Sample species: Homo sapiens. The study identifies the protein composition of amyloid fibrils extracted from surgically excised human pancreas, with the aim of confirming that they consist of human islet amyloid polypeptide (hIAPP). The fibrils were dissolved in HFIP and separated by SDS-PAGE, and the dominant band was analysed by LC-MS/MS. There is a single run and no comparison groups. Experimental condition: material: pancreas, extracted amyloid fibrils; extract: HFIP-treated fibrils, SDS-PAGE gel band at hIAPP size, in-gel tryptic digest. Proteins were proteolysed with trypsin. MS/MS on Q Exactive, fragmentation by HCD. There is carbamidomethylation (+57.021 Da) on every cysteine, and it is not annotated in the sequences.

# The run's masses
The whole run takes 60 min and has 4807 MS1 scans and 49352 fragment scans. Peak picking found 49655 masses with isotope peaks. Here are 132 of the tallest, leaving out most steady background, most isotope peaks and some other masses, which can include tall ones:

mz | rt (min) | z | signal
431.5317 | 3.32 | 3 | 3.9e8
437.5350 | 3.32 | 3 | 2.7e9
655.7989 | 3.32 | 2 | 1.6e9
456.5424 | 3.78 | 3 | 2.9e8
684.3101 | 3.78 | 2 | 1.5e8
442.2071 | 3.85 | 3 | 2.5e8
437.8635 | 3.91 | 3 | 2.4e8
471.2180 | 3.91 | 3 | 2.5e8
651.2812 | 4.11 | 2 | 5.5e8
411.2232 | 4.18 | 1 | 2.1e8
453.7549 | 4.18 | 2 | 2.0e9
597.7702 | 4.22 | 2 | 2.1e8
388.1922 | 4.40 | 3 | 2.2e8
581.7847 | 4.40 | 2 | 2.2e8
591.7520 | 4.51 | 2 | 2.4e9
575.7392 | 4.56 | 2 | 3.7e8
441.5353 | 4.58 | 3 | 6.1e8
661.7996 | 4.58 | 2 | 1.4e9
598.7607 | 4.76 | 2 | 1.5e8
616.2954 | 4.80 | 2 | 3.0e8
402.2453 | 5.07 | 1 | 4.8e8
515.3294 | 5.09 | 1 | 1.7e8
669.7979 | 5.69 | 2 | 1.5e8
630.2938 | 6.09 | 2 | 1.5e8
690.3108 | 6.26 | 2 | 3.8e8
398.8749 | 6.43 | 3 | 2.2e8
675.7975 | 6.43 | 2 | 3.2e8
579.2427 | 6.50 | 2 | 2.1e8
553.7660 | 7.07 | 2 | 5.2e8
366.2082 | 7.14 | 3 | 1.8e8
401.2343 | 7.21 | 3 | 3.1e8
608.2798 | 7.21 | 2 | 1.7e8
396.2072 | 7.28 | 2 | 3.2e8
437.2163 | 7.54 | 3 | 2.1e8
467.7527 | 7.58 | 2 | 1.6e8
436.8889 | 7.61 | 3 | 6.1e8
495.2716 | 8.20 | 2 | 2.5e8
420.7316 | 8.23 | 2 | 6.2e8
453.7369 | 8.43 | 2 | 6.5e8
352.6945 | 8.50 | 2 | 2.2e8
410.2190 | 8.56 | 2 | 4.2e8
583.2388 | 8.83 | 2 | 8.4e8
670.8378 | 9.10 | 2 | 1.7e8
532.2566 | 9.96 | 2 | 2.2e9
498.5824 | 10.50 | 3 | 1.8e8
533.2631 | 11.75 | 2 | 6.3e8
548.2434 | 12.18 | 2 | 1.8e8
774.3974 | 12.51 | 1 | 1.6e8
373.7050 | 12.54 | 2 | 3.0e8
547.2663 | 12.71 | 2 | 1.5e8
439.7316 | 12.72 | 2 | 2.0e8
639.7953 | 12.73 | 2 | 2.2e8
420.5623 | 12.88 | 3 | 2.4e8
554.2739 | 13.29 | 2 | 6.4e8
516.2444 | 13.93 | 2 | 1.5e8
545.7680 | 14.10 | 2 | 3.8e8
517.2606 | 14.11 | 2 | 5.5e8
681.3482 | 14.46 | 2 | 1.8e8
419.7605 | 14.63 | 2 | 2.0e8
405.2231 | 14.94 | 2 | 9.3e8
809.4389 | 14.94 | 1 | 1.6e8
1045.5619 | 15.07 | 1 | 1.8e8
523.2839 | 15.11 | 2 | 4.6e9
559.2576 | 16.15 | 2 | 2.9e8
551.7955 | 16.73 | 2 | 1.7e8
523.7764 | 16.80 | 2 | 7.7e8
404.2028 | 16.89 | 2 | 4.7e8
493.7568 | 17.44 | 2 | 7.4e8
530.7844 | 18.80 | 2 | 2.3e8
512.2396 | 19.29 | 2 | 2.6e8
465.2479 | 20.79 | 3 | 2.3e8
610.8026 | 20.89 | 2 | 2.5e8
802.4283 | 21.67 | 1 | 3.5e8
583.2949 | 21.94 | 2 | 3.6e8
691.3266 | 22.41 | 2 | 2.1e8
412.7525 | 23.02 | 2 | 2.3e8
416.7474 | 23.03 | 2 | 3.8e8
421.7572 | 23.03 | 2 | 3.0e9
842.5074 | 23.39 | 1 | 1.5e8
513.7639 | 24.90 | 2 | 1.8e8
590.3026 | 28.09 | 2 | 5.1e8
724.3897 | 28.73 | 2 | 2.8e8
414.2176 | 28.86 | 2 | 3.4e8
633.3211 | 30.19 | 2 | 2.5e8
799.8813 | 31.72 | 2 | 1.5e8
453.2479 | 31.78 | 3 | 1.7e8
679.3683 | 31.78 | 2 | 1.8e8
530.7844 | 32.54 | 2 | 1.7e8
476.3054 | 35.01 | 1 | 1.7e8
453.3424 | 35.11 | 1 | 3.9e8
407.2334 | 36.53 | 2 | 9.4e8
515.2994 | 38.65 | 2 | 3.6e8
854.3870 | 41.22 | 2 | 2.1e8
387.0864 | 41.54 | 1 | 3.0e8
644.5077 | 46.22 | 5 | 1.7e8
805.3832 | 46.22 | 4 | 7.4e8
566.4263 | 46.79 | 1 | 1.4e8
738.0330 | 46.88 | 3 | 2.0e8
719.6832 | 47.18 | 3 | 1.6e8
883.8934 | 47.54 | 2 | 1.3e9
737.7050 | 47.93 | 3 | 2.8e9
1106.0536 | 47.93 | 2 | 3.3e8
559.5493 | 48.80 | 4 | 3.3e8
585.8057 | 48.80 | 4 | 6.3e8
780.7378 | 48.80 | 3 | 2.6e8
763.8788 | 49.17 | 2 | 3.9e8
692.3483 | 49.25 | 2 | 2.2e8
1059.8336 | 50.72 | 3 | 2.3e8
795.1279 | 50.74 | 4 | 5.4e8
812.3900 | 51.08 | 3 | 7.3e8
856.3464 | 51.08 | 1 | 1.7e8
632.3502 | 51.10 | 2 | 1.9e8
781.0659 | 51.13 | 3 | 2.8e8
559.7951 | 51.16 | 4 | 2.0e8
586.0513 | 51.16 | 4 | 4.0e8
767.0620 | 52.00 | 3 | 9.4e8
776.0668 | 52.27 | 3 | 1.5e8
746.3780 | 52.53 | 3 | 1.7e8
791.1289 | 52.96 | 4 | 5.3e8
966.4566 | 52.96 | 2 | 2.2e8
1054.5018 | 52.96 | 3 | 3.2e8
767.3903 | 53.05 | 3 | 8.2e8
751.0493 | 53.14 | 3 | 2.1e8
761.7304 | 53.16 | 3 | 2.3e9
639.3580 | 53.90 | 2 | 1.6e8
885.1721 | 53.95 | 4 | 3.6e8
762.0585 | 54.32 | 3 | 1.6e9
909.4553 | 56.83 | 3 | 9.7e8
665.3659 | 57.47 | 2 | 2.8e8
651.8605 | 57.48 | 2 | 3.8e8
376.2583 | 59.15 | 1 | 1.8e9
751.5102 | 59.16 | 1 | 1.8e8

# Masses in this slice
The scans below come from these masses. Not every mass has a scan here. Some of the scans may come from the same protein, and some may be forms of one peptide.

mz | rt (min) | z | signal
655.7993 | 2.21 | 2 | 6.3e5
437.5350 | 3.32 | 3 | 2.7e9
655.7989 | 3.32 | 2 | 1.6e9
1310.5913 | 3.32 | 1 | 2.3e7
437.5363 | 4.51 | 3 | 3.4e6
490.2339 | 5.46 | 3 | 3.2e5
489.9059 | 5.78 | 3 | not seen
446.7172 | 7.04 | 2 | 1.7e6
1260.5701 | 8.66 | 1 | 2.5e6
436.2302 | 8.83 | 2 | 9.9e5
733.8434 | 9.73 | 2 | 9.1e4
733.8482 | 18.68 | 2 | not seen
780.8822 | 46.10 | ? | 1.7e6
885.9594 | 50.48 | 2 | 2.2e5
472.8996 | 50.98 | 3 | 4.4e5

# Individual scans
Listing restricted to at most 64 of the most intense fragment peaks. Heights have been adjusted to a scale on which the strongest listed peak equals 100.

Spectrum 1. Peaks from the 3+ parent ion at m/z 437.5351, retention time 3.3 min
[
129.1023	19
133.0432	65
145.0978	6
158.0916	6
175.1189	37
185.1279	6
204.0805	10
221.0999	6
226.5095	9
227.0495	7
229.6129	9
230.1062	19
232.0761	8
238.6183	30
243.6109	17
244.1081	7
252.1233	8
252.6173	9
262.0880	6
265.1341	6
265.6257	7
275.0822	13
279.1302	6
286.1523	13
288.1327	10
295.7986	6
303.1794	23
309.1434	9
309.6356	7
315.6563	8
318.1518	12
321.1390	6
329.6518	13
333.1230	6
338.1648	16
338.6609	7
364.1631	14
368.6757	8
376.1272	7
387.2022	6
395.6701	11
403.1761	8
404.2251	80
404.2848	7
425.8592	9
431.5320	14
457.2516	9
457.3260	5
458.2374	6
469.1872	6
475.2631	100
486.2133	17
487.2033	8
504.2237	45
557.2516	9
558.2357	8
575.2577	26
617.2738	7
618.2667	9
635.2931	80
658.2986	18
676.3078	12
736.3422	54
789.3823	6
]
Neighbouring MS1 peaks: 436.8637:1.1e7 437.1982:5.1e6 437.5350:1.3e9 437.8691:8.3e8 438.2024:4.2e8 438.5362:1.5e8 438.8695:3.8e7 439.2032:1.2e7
Annotation: imm C(cam) at 133.0432, y1-NH3 at 158.0916, y1 at 175.1189, CA-CO internal at 204.0805, CA internal at 232.0761, b4-H2O++ at 243.6109, b4++ at 252.6173, TC internal at 262.0880, CN internal at 275.0822, b5-H2O++ at 279.1302, y2-NH3 at 286.1523, b5++ at 288.1327, y2 at 303.1794, y5-H2O++ at 309.1434, y5-NH3++ at 309.6356, y5++ at 318.1518, b6-H2O++ at 329.6518, ATC internal at 333.1230, b6++ at 338.6609, y6++ at 368.6757, CNT internal at 376.1272, y3-NH3 at 387.2022, b3 at 403.1761, y3 at 404.2251, precursor-H2O+++ at 431.5320, y4-H2O at 457.2516, y4-NH3 at 458.2374, y4 at 475.2631, b4-H2O at 486.2133, b4 at 504.2237, b5-H2O at 557.2516, b5-NH3 at 558.2357, b5 at 575.2577, y5-NH3 at 618.2667, y5 at 635.2931, b6-H2O at 658.2986, b6 at 676.3078, y6 at 736.3422
Ranked matches:
#1 KCNTATCATQR (0.99)
From: Islet amyloid polypeptide (IAPP, P10997)

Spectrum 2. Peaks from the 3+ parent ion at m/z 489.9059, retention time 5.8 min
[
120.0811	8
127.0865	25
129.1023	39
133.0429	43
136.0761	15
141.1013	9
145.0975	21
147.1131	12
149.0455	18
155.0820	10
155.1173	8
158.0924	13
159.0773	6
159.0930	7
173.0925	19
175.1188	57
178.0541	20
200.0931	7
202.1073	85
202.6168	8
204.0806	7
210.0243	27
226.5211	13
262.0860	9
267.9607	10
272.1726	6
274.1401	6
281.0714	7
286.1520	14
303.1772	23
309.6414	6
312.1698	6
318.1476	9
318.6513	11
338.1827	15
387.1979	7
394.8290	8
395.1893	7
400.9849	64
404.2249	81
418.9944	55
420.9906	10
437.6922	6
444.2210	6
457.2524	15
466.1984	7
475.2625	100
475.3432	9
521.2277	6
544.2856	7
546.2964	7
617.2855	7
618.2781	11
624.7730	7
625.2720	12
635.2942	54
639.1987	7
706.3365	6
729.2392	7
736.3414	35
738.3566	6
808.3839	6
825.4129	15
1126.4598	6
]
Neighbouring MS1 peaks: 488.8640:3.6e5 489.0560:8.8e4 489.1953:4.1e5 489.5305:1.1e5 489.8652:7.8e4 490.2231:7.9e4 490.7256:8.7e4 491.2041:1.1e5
Annotation: imm C(cam) at 133.0429, y1-NH3 at 158.0924, y1 at 175.1188, y3++ at 202.6168, TAT internal at 274.1401, y2-NH3 at 286.1520, y2 at 303.1772, y5++ at 318.1476, y5++ isotope at 318.6513, y3-NH3 at 387.1979, y7-H2O++ at 395.1893, y3 at 404.2249, y4-H2O at 457.2524, y4 at 475.2625, y5-H2O at 617.2855, y5 at 635.2942, y6 at 736.3414
Ranked matches:
#1 RKCNTATCATQR picked at isotope +1 (0.98)
From: Islet amyloid polypeptide (IAPP, P10997)

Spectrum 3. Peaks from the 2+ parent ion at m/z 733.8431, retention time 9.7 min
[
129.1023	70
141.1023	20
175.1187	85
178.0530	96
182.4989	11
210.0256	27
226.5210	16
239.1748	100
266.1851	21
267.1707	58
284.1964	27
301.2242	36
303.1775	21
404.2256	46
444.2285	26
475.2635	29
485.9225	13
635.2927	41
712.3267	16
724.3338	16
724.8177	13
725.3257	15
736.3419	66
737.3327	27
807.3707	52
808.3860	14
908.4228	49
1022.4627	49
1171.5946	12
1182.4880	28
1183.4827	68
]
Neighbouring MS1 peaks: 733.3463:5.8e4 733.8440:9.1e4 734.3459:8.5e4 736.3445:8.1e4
Against scan 1, the neutral mass is about 156.09 Da heavier. Shared peaks include scan 1's y1, y2, y3, y4, y5 and y6.
Annotation: y1 at 175.1187, y2 at 303.1775, y3 at 404.2256, y4 at 475.2635, y5 at 635.2927, precursor-NH3++ at 725.3257, y6 at 736.3419, y7 at 807.3707, y8 at 908.4228, y9 at 1022.4627, y10 at 1182.4880
Ranked matches:
#1 RKCNTATCATQR (0.90)
From: Islet amyloid polypeptide (IAPP, P10997)

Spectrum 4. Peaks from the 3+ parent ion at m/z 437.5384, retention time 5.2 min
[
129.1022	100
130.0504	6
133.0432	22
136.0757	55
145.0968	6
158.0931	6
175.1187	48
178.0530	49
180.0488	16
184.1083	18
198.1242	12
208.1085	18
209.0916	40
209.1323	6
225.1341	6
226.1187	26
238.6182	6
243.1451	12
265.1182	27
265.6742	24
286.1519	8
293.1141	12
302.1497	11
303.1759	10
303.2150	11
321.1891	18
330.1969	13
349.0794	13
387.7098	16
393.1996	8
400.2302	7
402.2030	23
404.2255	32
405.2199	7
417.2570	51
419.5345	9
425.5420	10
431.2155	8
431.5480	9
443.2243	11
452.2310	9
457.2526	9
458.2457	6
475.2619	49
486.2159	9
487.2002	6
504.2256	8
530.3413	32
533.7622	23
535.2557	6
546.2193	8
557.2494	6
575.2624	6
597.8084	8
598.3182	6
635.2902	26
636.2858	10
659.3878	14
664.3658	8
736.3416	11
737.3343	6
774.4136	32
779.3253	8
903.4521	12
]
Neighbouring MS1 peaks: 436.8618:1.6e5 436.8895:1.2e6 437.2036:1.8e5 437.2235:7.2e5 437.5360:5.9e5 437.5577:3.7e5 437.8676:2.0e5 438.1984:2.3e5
The same precursor as scan 1, but 2 min later. Shared peaks include scan 1's b4, b5, y1, y2, y3, y4, y5 and y6.
Annotation: imm C(cam) at 133.0432, y1-NH3 at 158.0931, y1 at 175.1187, y2-NH3 at 286.1519, y2 at 303.1759, y3 at 404.2255, y4-H2O at 457.2526, y4 at 475.2619, b4-H2O at 486.2159, b4-NH3 at 487.2002, b4 at 504.2256, b5-H2O at 557.2494, b5 at 575.2624, y5 at 635.2902, y6 at 736.3416
Ranked matches:
#1 KCNTATCATQR (0.95)
From: Islet amyloid polypeptide (IAPP, P10997)

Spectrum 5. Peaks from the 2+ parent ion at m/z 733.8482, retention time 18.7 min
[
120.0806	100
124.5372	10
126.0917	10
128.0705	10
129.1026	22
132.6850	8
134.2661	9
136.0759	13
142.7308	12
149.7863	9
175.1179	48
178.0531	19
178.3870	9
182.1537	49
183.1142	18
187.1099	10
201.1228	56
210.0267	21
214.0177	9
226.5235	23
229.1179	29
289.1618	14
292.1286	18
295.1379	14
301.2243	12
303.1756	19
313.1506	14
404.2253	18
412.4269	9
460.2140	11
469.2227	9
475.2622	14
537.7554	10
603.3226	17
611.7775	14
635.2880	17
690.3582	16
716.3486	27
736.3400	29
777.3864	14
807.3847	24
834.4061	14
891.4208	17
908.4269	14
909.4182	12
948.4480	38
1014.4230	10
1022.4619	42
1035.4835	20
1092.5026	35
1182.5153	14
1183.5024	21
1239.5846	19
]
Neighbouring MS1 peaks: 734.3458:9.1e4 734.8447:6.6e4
Same precursor as scan 3, but 9 min later. The peaks in common include that scan's y2, y3, y4, y5, y6, y7, y8 and y9.
Annotation: y1 at 175.1179, y2 at 303.1756, y3 at 404.2253, y4 at 475.2622, y5 at 635.2880, y6 at 736.3400, y7 at 807.3847, y8 at 908.4269, y9 at 1022.4619, y10 at 1182.5153
Ranked matches:
#1 RKCNTATCATQR (0.99)
From: Islet amyloid polypeptide (IAPP, P10997)

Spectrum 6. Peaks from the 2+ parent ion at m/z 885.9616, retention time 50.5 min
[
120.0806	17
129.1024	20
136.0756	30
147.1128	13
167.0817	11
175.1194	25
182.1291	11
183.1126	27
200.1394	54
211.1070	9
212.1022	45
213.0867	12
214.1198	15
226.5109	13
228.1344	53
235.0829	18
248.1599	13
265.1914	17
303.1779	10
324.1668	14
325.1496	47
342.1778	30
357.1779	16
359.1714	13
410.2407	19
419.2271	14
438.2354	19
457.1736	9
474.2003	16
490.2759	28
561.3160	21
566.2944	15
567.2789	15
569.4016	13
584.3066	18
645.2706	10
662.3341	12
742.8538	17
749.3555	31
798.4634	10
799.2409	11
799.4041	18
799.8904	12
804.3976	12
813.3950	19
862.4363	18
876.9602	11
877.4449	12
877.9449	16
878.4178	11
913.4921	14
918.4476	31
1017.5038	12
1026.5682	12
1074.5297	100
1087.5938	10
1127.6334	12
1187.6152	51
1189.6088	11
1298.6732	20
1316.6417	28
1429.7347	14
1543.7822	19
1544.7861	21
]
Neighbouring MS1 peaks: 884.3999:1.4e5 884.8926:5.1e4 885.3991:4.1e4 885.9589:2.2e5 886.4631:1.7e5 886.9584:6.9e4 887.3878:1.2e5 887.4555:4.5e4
Annotation: imm F at 120.0806, y1 at 175.1194, a2 at 200.1394, b2-NH3 at 211.1070, VN internal at 214.1198, b2 at 228.1344, b3-H2O at 324.1668, b3-NH3 at 325.1496, b3 at 342.1778, NLE internal at 357.1779, b4-NH3 at 438.2354, y4 at 490.2759, y5 at 561.3160, b5-H2O at 566.2944, b5-NH3 at 567.2789, b5 at 584.3066, y7 at 804.3976, precursor-H2O++ at 876.9602, precursor-NH3++ at 877.4449, precursor-NH3++ isotope at 877.9449, y8 at 918.4476, y9 at 1017.5038, y10 at 1074.5297, y11 at 1187.6152, y12-H2O at 1298.6732, y12 at 1316.6417, y13 at 1429.7347, y14 at 1543.7822, y14 isotope at 1544.7861
Ranked matches:
#1 QVNLEIGVNNEAPFAR (0.99)
From: Desmocollin-3 (DSC3, Q14574), a common contaminant

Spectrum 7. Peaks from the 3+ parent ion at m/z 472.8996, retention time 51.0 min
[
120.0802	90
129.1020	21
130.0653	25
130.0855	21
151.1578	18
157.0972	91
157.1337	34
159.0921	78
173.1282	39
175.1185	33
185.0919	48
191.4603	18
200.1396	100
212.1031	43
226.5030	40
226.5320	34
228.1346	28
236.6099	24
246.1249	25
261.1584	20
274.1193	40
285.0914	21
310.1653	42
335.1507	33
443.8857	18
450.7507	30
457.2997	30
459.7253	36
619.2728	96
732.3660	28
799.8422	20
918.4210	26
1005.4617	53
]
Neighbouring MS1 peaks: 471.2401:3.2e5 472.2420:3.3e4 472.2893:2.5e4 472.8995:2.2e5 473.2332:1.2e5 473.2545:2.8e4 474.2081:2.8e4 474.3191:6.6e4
Annotation: imm F at 120.0802, a2 at 157.0972, imm W at 159.0921, y1 at 175.1185, b2 at 185.0919, NI-CO internal at 200.1396, PN internal at 212.1031, NI internal at 228.1346, y3++ at 236.6099, SW-CO internal at 246.1249, LF internal at 261.1584, SW internal at 274.1193, y2 at 335.1507, y10+++ at 443.8857, y6++ at 459.7253, y4 at 619.2728, y5 at 732.3660, y7 at 1005.4617
Ranked matches:
#1 SPNISWLFHCR (0.99)
From: E3 ubiquitin-protein ligase synoviolin (SYVN1, Q86TM6)

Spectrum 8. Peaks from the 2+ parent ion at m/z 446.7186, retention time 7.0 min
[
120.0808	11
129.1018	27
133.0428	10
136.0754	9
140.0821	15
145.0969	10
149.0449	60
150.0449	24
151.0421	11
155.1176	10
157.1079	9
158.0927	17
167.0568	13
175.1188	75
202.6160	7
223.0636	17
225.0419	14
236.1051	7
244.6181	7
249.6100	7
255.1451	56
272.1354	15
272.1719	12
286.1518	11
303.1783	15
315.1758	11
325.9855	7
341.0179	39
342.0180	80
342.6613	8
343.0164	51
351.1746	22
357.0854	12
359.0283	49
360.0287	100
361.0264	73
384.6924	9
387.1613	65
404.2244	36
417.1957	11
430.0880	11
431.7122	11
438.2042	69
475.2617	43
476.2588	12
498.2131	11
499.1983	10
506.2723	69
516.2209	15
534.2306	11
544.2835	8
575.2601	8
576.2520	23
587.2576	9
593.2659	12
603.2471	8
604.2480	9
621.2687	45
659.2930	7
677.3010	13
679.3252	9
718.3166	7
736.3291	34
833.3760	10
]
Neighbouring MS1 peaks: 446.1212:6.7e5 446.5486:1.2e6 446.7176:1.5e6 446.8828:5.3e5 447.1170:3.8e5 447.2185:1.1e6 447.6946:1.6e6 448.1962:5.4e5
Annotation: imm F at 120.0808, y1-H2O at 157.1079, y1-NH3 at 158.0927, y1 at 175.1188, y2-NH3 at 255.1451, b2 at 272.1354, y2 at 272.1719, b3 at 387.1613, precursor-NH3++ at 438.2042, y4 at 506.2723, b4-H2O at 516.2209, b4 at 534.2306, a5 at 593.2659, b5-H2O at 603.2471, b5 at 621.2687, b6 at 718.3166, y6 at 736.3291
Ranked matches:
#1 RDDFSPR (0.99)
From: E3 ubiquitin-protein ligase synoviolin (SYVN1, Q86TM6)

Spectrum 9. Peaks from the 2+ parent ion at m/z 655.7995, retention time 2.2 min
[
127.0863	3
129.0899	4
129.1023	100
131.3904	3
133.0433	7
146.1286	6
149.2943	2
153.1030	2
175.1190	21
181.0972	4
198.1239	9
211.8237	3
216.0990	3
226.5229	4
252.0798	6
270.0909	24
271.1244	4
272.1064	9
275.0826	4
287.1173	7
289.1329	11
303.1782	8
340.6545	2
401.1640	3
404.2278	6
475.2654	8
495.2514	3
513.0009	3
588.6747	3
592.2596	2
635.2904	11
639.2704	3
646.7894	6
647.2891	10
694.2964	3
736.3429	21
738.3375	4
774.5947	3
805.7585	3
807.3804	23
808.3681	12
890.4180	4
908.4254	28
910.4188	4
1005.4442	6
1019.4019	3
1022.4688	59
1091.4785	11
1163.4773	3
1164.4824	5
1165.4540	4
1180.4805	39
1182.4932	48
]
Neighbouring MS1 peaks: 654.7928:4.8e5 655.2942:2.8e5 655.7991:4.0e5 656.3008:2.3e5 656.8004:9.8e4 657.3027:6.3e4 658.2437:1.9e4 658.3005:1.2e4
Same neutral mass as scan 1, in a different charge state. Recurring here: scan 1's y1, y2, y3, y4, y5 and y6.
Annotation: imm C(cam) at 133.0433, y1 at 175.1190, NT internal at 216.0990, b2-H2O at 271.1244, b2-NH3 at 272.1064, CN internal at 275.0826, b2 at 289.1329, y2 at 303.1782, y3 at 404.2278, y4 at 475.2654, y5 at 635.2904, precursor-H2O++ at 646.7894, precursor-NH3++ at 647.2891, y6 at 736.3429, y7 at 807.3804, y8-H2O at 890.4180, y8 at 908.4254, y9-NH3 at 1005.4442, y9 at 1022.4688, y10-H2O at 1164.4824, y10-NH3 at 1165.4540, y10 at 1182.4932
Ranked matches:
#1 KCNTATCATQR (0.99)
From: Islet amyloid polypeptide (IAPP, P10997)

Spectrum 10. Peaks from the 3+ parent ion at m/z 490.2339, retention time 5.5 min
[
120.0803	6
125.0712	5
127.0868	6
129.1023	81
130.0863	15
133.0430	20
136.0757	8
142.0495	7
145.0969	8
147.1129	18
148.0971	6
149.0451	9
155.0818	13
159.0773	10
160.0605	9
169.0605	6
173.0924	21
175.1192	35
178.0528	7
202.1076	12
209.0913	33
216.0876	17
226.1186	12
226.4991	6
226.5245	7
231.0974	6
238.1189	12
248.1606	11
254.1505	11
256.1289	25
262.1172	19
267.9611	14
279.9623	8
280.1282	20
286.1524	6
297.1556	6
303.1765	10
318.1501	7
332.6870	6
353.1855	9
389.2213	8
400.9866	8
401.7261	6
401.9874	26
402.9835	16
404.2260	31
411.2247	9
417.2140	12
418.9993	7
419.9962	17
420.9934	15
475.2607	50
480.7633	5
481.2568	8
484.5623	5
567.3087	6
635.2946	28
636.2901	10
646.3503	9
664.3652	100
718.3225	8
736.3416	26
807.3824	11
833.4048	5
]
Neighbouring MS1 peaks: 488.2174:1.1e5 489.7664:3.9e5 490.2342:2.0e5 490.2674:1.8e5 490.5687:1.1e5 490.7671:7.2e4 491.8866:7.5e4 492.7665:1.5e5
Annotation: imm C(cam) at 133.0430, y1 at 175.1192, y2-NH3 at 286.1524, y2 at 303.1765, y5++ at 318.1501, y3 at 404.2260, y4 at 475.2607, y5 at 635.2946, y6 at 736.3416, y7 at 807.3824
Ranked matches:
#1 RKCN[Deamidated]TATCATQR picked at isotope +1 (0.80)
#2 RKCNTATCATQR picked at isotope +2 (0.05)
From: Islet amyloid polypeptide (IAPP, P10997)

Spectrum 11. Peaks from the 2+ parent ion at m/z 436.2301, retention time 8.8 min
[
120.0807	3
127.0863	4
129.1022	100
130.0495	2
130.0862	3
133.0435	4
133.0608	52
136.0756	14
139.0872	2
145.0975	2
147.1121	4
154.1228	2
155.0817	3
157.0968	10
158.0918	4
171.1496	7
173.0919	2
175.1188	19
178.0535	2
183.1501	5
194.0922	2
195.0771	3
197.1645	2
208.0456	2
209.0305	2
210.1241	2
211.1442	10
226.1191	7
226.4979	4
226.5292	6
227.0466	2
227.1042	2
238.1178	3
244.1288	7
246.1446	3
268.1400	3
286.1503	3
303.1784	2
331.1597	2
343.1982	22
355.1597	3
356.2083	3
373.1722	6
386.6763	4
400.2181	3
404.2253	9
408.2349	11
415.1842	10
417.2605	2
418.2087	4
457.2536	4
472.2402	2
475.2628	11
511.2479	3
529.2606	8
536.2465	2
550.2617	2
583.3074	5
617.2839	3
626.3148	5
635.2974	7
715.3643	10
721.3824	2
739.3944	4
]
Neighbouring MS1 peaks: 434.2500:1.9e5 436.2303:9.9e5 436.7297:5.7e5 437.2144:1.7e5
Annotation: a2 at 129.1022, y1 at 133.0608, b2-H2O at 139.0872, b2 at 157.0968, PL-CO internal at 183.1501, PL internal at 211.1442, EP internal at 227.1042, a3 at 244.1288, y2 at 246.1446, y3 at 343.1982, DKE-H2O internal at 355.1597, DKE internal at 373.1722, b4 at 400.2181, y4 at 472.2402, b5-H2O at 511.2479, b5 at 529.2606, y5-NH3 at 583.3074, b6 at 626.3148, y6 at 715.3643, b7-H2O at 721.3824, b7 at 739.3944
Ranked matches:
#1 GVDKEPLN (0.95)
From: Desmocollin-3 (DSC3, Q14574), a common contaminant

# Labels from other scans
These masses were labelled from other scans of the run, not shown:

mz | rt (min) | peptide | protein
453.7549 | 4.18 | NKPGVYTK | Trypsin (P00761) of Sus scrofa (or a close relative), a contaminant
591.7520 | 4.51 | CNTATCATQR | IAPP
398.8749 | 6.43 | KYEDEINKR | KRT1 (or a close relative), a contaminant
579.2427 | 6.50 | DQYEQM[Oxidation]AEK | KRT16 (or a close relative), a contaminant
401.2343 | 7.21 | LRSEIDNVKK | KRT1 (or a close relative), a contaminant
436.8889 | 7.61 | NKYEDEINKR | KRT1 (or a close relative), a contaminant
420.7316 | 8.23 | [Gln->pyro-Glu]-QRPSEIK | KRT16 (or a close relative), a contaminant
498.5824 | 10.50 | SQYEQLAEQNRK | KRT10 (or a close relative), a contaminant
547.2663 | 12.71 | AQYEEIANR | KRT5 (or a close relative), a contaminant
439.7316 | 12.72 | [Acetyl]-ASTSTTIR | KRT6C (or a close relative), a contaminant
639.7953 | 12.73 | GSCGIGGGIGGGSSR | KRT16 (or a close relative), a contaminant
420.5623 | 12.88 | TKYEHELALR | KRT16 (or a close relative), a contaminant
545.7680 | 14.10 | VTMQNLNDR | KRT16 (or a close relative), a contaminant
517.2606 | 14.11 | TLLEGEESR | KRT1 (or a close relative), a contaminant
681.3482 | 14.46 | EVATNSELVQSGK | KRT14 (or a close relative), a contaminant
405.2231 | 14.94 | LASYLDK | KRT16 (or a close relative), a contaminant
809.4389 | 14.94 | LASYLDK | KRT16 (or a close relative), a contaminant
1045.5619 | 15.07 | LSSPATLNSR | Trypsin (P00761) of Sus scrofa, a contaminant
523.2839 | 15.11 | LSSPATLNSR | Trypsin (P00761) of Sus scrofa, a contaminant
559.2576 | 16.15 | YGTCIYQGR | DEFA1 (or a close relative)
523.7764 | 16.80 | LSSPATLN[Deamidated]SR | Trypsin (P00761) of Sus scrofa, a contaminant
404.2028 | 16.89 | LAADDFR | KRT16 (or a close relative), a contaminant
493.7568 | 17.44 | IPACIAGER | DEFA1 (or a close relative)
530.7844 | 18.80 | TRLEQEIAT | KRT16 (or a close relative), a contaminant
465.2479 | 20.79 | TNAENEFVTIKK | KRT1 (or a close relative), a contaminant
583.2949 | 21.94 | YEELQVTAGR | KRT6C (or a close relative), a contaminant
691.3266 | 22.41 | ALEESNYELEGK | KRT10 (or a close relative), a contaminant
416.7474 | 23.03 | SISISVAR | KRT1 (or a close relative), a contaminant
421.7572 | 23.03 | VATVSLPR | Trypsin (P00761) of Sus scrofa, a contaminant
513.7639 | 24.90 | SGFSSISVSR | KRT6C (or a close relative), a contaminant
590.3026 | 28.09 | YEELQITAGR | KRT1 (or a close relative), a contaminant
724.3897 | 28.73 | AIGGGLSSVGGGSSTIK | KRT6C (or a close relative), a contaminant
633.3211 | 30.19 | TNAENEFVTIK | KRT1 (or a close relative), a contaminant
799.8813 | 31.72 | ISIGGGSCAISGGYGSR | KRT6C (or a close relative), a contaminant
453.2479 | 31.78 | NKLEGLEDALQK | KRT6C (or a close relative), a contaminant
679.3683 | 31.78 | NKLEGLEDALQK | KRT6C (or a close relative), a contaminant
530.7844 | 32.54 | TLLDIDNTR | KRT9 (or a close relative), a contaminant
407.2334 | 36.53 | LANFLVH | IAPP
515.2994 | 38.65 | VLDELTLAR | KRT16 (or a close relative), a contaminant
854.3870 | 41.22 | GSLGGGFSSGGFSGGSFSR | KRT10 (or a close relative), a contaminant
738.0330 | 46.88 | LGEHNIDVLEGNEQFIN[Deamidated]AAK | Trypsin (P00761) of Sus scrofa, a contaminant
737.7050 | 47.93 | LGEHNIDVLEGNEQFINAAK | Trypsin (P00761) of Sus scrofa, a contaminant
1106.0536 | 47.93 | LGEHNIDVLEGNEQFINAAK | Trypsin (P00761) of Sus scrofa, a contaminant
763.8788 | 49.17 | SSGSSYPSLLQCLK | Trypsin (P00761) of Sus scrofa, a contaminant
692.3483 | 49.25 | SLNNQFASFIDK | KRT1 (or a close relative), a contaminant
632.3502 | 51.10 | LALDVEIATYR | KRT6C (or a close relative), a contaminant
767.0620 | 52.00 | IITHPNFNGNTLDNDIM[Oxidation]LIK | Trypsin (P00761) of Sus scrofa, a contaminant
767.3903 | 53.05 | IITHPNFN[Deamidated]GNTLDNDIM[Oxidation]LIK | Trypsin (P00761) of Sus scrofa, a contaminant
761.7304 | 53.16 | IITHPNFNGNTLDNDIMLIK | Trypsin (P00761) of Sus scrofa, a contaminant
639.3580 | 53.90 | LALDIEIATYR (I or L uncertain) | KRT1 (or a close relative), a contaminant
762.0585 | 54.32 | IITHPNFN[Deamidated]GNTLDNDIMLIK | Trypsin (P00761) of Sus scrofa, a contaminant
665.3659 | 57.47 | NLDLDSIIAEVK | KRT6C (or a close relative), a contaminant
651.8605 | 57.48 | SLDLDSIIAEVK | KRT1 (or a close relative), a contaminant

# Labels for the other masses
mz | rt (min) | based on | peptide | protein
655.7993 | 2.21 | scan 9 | KCNTATCATQR | IAPP
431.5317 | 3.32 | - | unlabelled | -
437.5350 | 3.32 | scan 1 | KCNTATCATQR | IAPP
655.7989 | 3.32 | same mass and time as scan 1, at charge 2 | KCNTATCATQR | IAPP
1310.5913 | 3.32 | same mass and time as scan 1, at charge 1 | KCNTATCATQR | IAPP
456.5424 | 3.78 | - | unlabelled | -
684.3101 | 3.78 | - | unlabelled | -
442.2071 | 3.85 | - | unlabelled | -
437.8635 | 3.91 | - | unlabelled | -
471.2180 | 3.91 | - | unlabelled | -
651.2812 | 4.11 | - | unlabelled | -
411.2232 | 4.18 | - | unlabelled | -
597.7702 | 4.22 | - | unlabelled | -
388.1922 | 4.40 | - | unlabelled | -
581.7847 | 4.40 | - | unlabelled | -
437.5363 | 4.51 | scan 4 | KCNTATCATQR | IAPP
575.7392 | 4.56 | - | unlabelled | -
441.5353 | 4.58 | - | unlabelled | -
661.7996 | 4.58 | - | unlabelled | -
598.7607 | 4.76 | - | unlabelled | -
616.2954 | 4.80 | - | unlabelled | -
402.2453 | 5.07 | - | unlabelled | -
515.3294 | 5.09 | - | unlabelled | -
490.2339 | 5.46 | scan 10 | RKCN[Deamidated]TATCATQR picked at isotope +1 (uncertain) | IAPP
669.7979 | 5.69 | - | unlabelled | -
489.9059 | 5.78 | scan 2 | RKCNTATCATQR picked at isotope +1 | IAPP
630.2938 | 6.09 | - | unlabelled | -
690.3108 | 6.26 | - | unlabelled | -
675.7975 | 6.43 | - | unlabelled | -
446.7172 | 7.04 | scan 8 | RDDFSPR | SYVN1
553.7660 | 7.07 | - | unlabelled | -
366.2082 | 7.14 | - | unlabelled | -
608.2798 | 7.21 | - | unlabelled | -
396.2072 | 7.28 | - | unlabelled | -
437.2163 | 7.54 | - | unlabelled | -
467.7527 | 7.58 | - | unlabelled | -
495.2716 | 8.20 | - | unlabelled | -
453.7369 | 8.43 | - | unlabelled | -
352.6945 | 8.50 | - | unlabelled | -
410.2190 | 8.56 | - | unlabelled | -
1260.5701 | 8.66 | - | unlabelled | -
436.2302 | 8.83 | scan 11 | GVDKEPLN | DSC3, a contaminant
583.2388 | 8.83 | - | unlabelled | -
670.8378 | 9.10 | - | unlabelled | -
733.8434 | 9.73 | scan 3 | RKCNTATCATQR | IAPP
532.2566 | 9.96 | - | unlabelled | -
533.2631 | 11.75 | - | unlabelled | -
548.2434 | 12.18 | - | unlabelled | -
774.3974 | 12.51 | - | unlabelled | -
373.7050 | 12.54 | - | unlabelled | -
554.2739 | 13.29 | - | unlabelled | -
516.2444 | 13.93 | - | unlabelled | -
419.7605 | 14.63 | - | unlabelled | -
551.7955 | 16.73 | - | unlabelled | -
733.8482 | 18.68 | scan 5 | RKCNTATCATQR | IAPP
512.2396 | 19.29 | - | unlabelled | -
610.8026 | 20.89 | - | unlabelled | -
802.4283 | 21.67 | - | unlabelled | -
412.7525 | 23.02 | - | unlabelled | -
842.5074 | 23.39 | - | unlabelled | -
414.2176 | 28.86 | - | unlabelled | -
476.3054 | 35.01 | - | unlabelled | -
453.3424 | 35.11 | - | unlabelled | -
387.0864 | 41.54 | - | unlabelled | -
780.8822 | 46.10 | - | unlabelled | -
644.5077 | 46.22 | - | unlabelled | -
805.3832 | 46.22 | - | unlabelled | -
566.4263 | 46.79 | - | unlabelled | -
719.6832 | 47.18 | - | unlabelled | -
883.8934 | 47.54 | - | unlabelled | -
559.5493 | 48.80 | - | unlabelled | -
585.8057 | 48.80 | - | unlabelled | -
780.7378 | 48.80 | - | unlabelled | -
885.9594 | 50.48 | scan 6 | QVNLEIGVNNEAPFAR | DSC3, a contaminant
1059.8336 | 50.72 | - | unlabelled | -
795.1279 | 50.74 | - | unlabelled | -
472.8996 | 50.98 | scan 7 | SPNISWLFHCR | SYVN1
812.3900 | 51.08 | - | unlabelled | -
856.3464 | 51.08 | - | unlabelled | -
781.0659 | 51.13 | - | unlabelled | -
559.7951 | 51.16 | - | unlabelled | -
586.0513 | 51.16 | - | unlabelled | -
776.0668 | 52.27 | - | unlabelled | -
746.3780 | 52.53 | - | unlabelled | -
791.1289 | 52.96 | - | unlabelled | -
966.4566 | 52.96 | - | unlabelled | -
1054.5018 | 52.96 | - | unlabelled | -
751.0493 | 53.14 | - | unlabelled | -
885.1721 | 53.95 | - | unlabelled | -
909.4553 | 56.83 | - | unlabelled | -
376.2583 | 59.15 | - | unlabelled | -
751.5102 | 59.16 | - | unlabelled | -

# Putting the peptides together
- Scans 1, 2, 3, 4, 5, 9 and 10: 2 peptides of Islet amyloid polypeptide (IAPP, P10997). These scans cover residues 33-44 of its 89 residues.
- Scans 6 and 11: 2 peptides of Desmocollin-3 (DSC3, Q14574), a common contaminant. These scans cover residues 177-184 and 430-445 of its 896 residues.
- Scans 7 and 8: 2 peptides of E3 ubiquitin-protein ligase synoviolin (SYVN1, Q86TM6). These scans cover residues 96-102 and 130-140 of its 617 residues.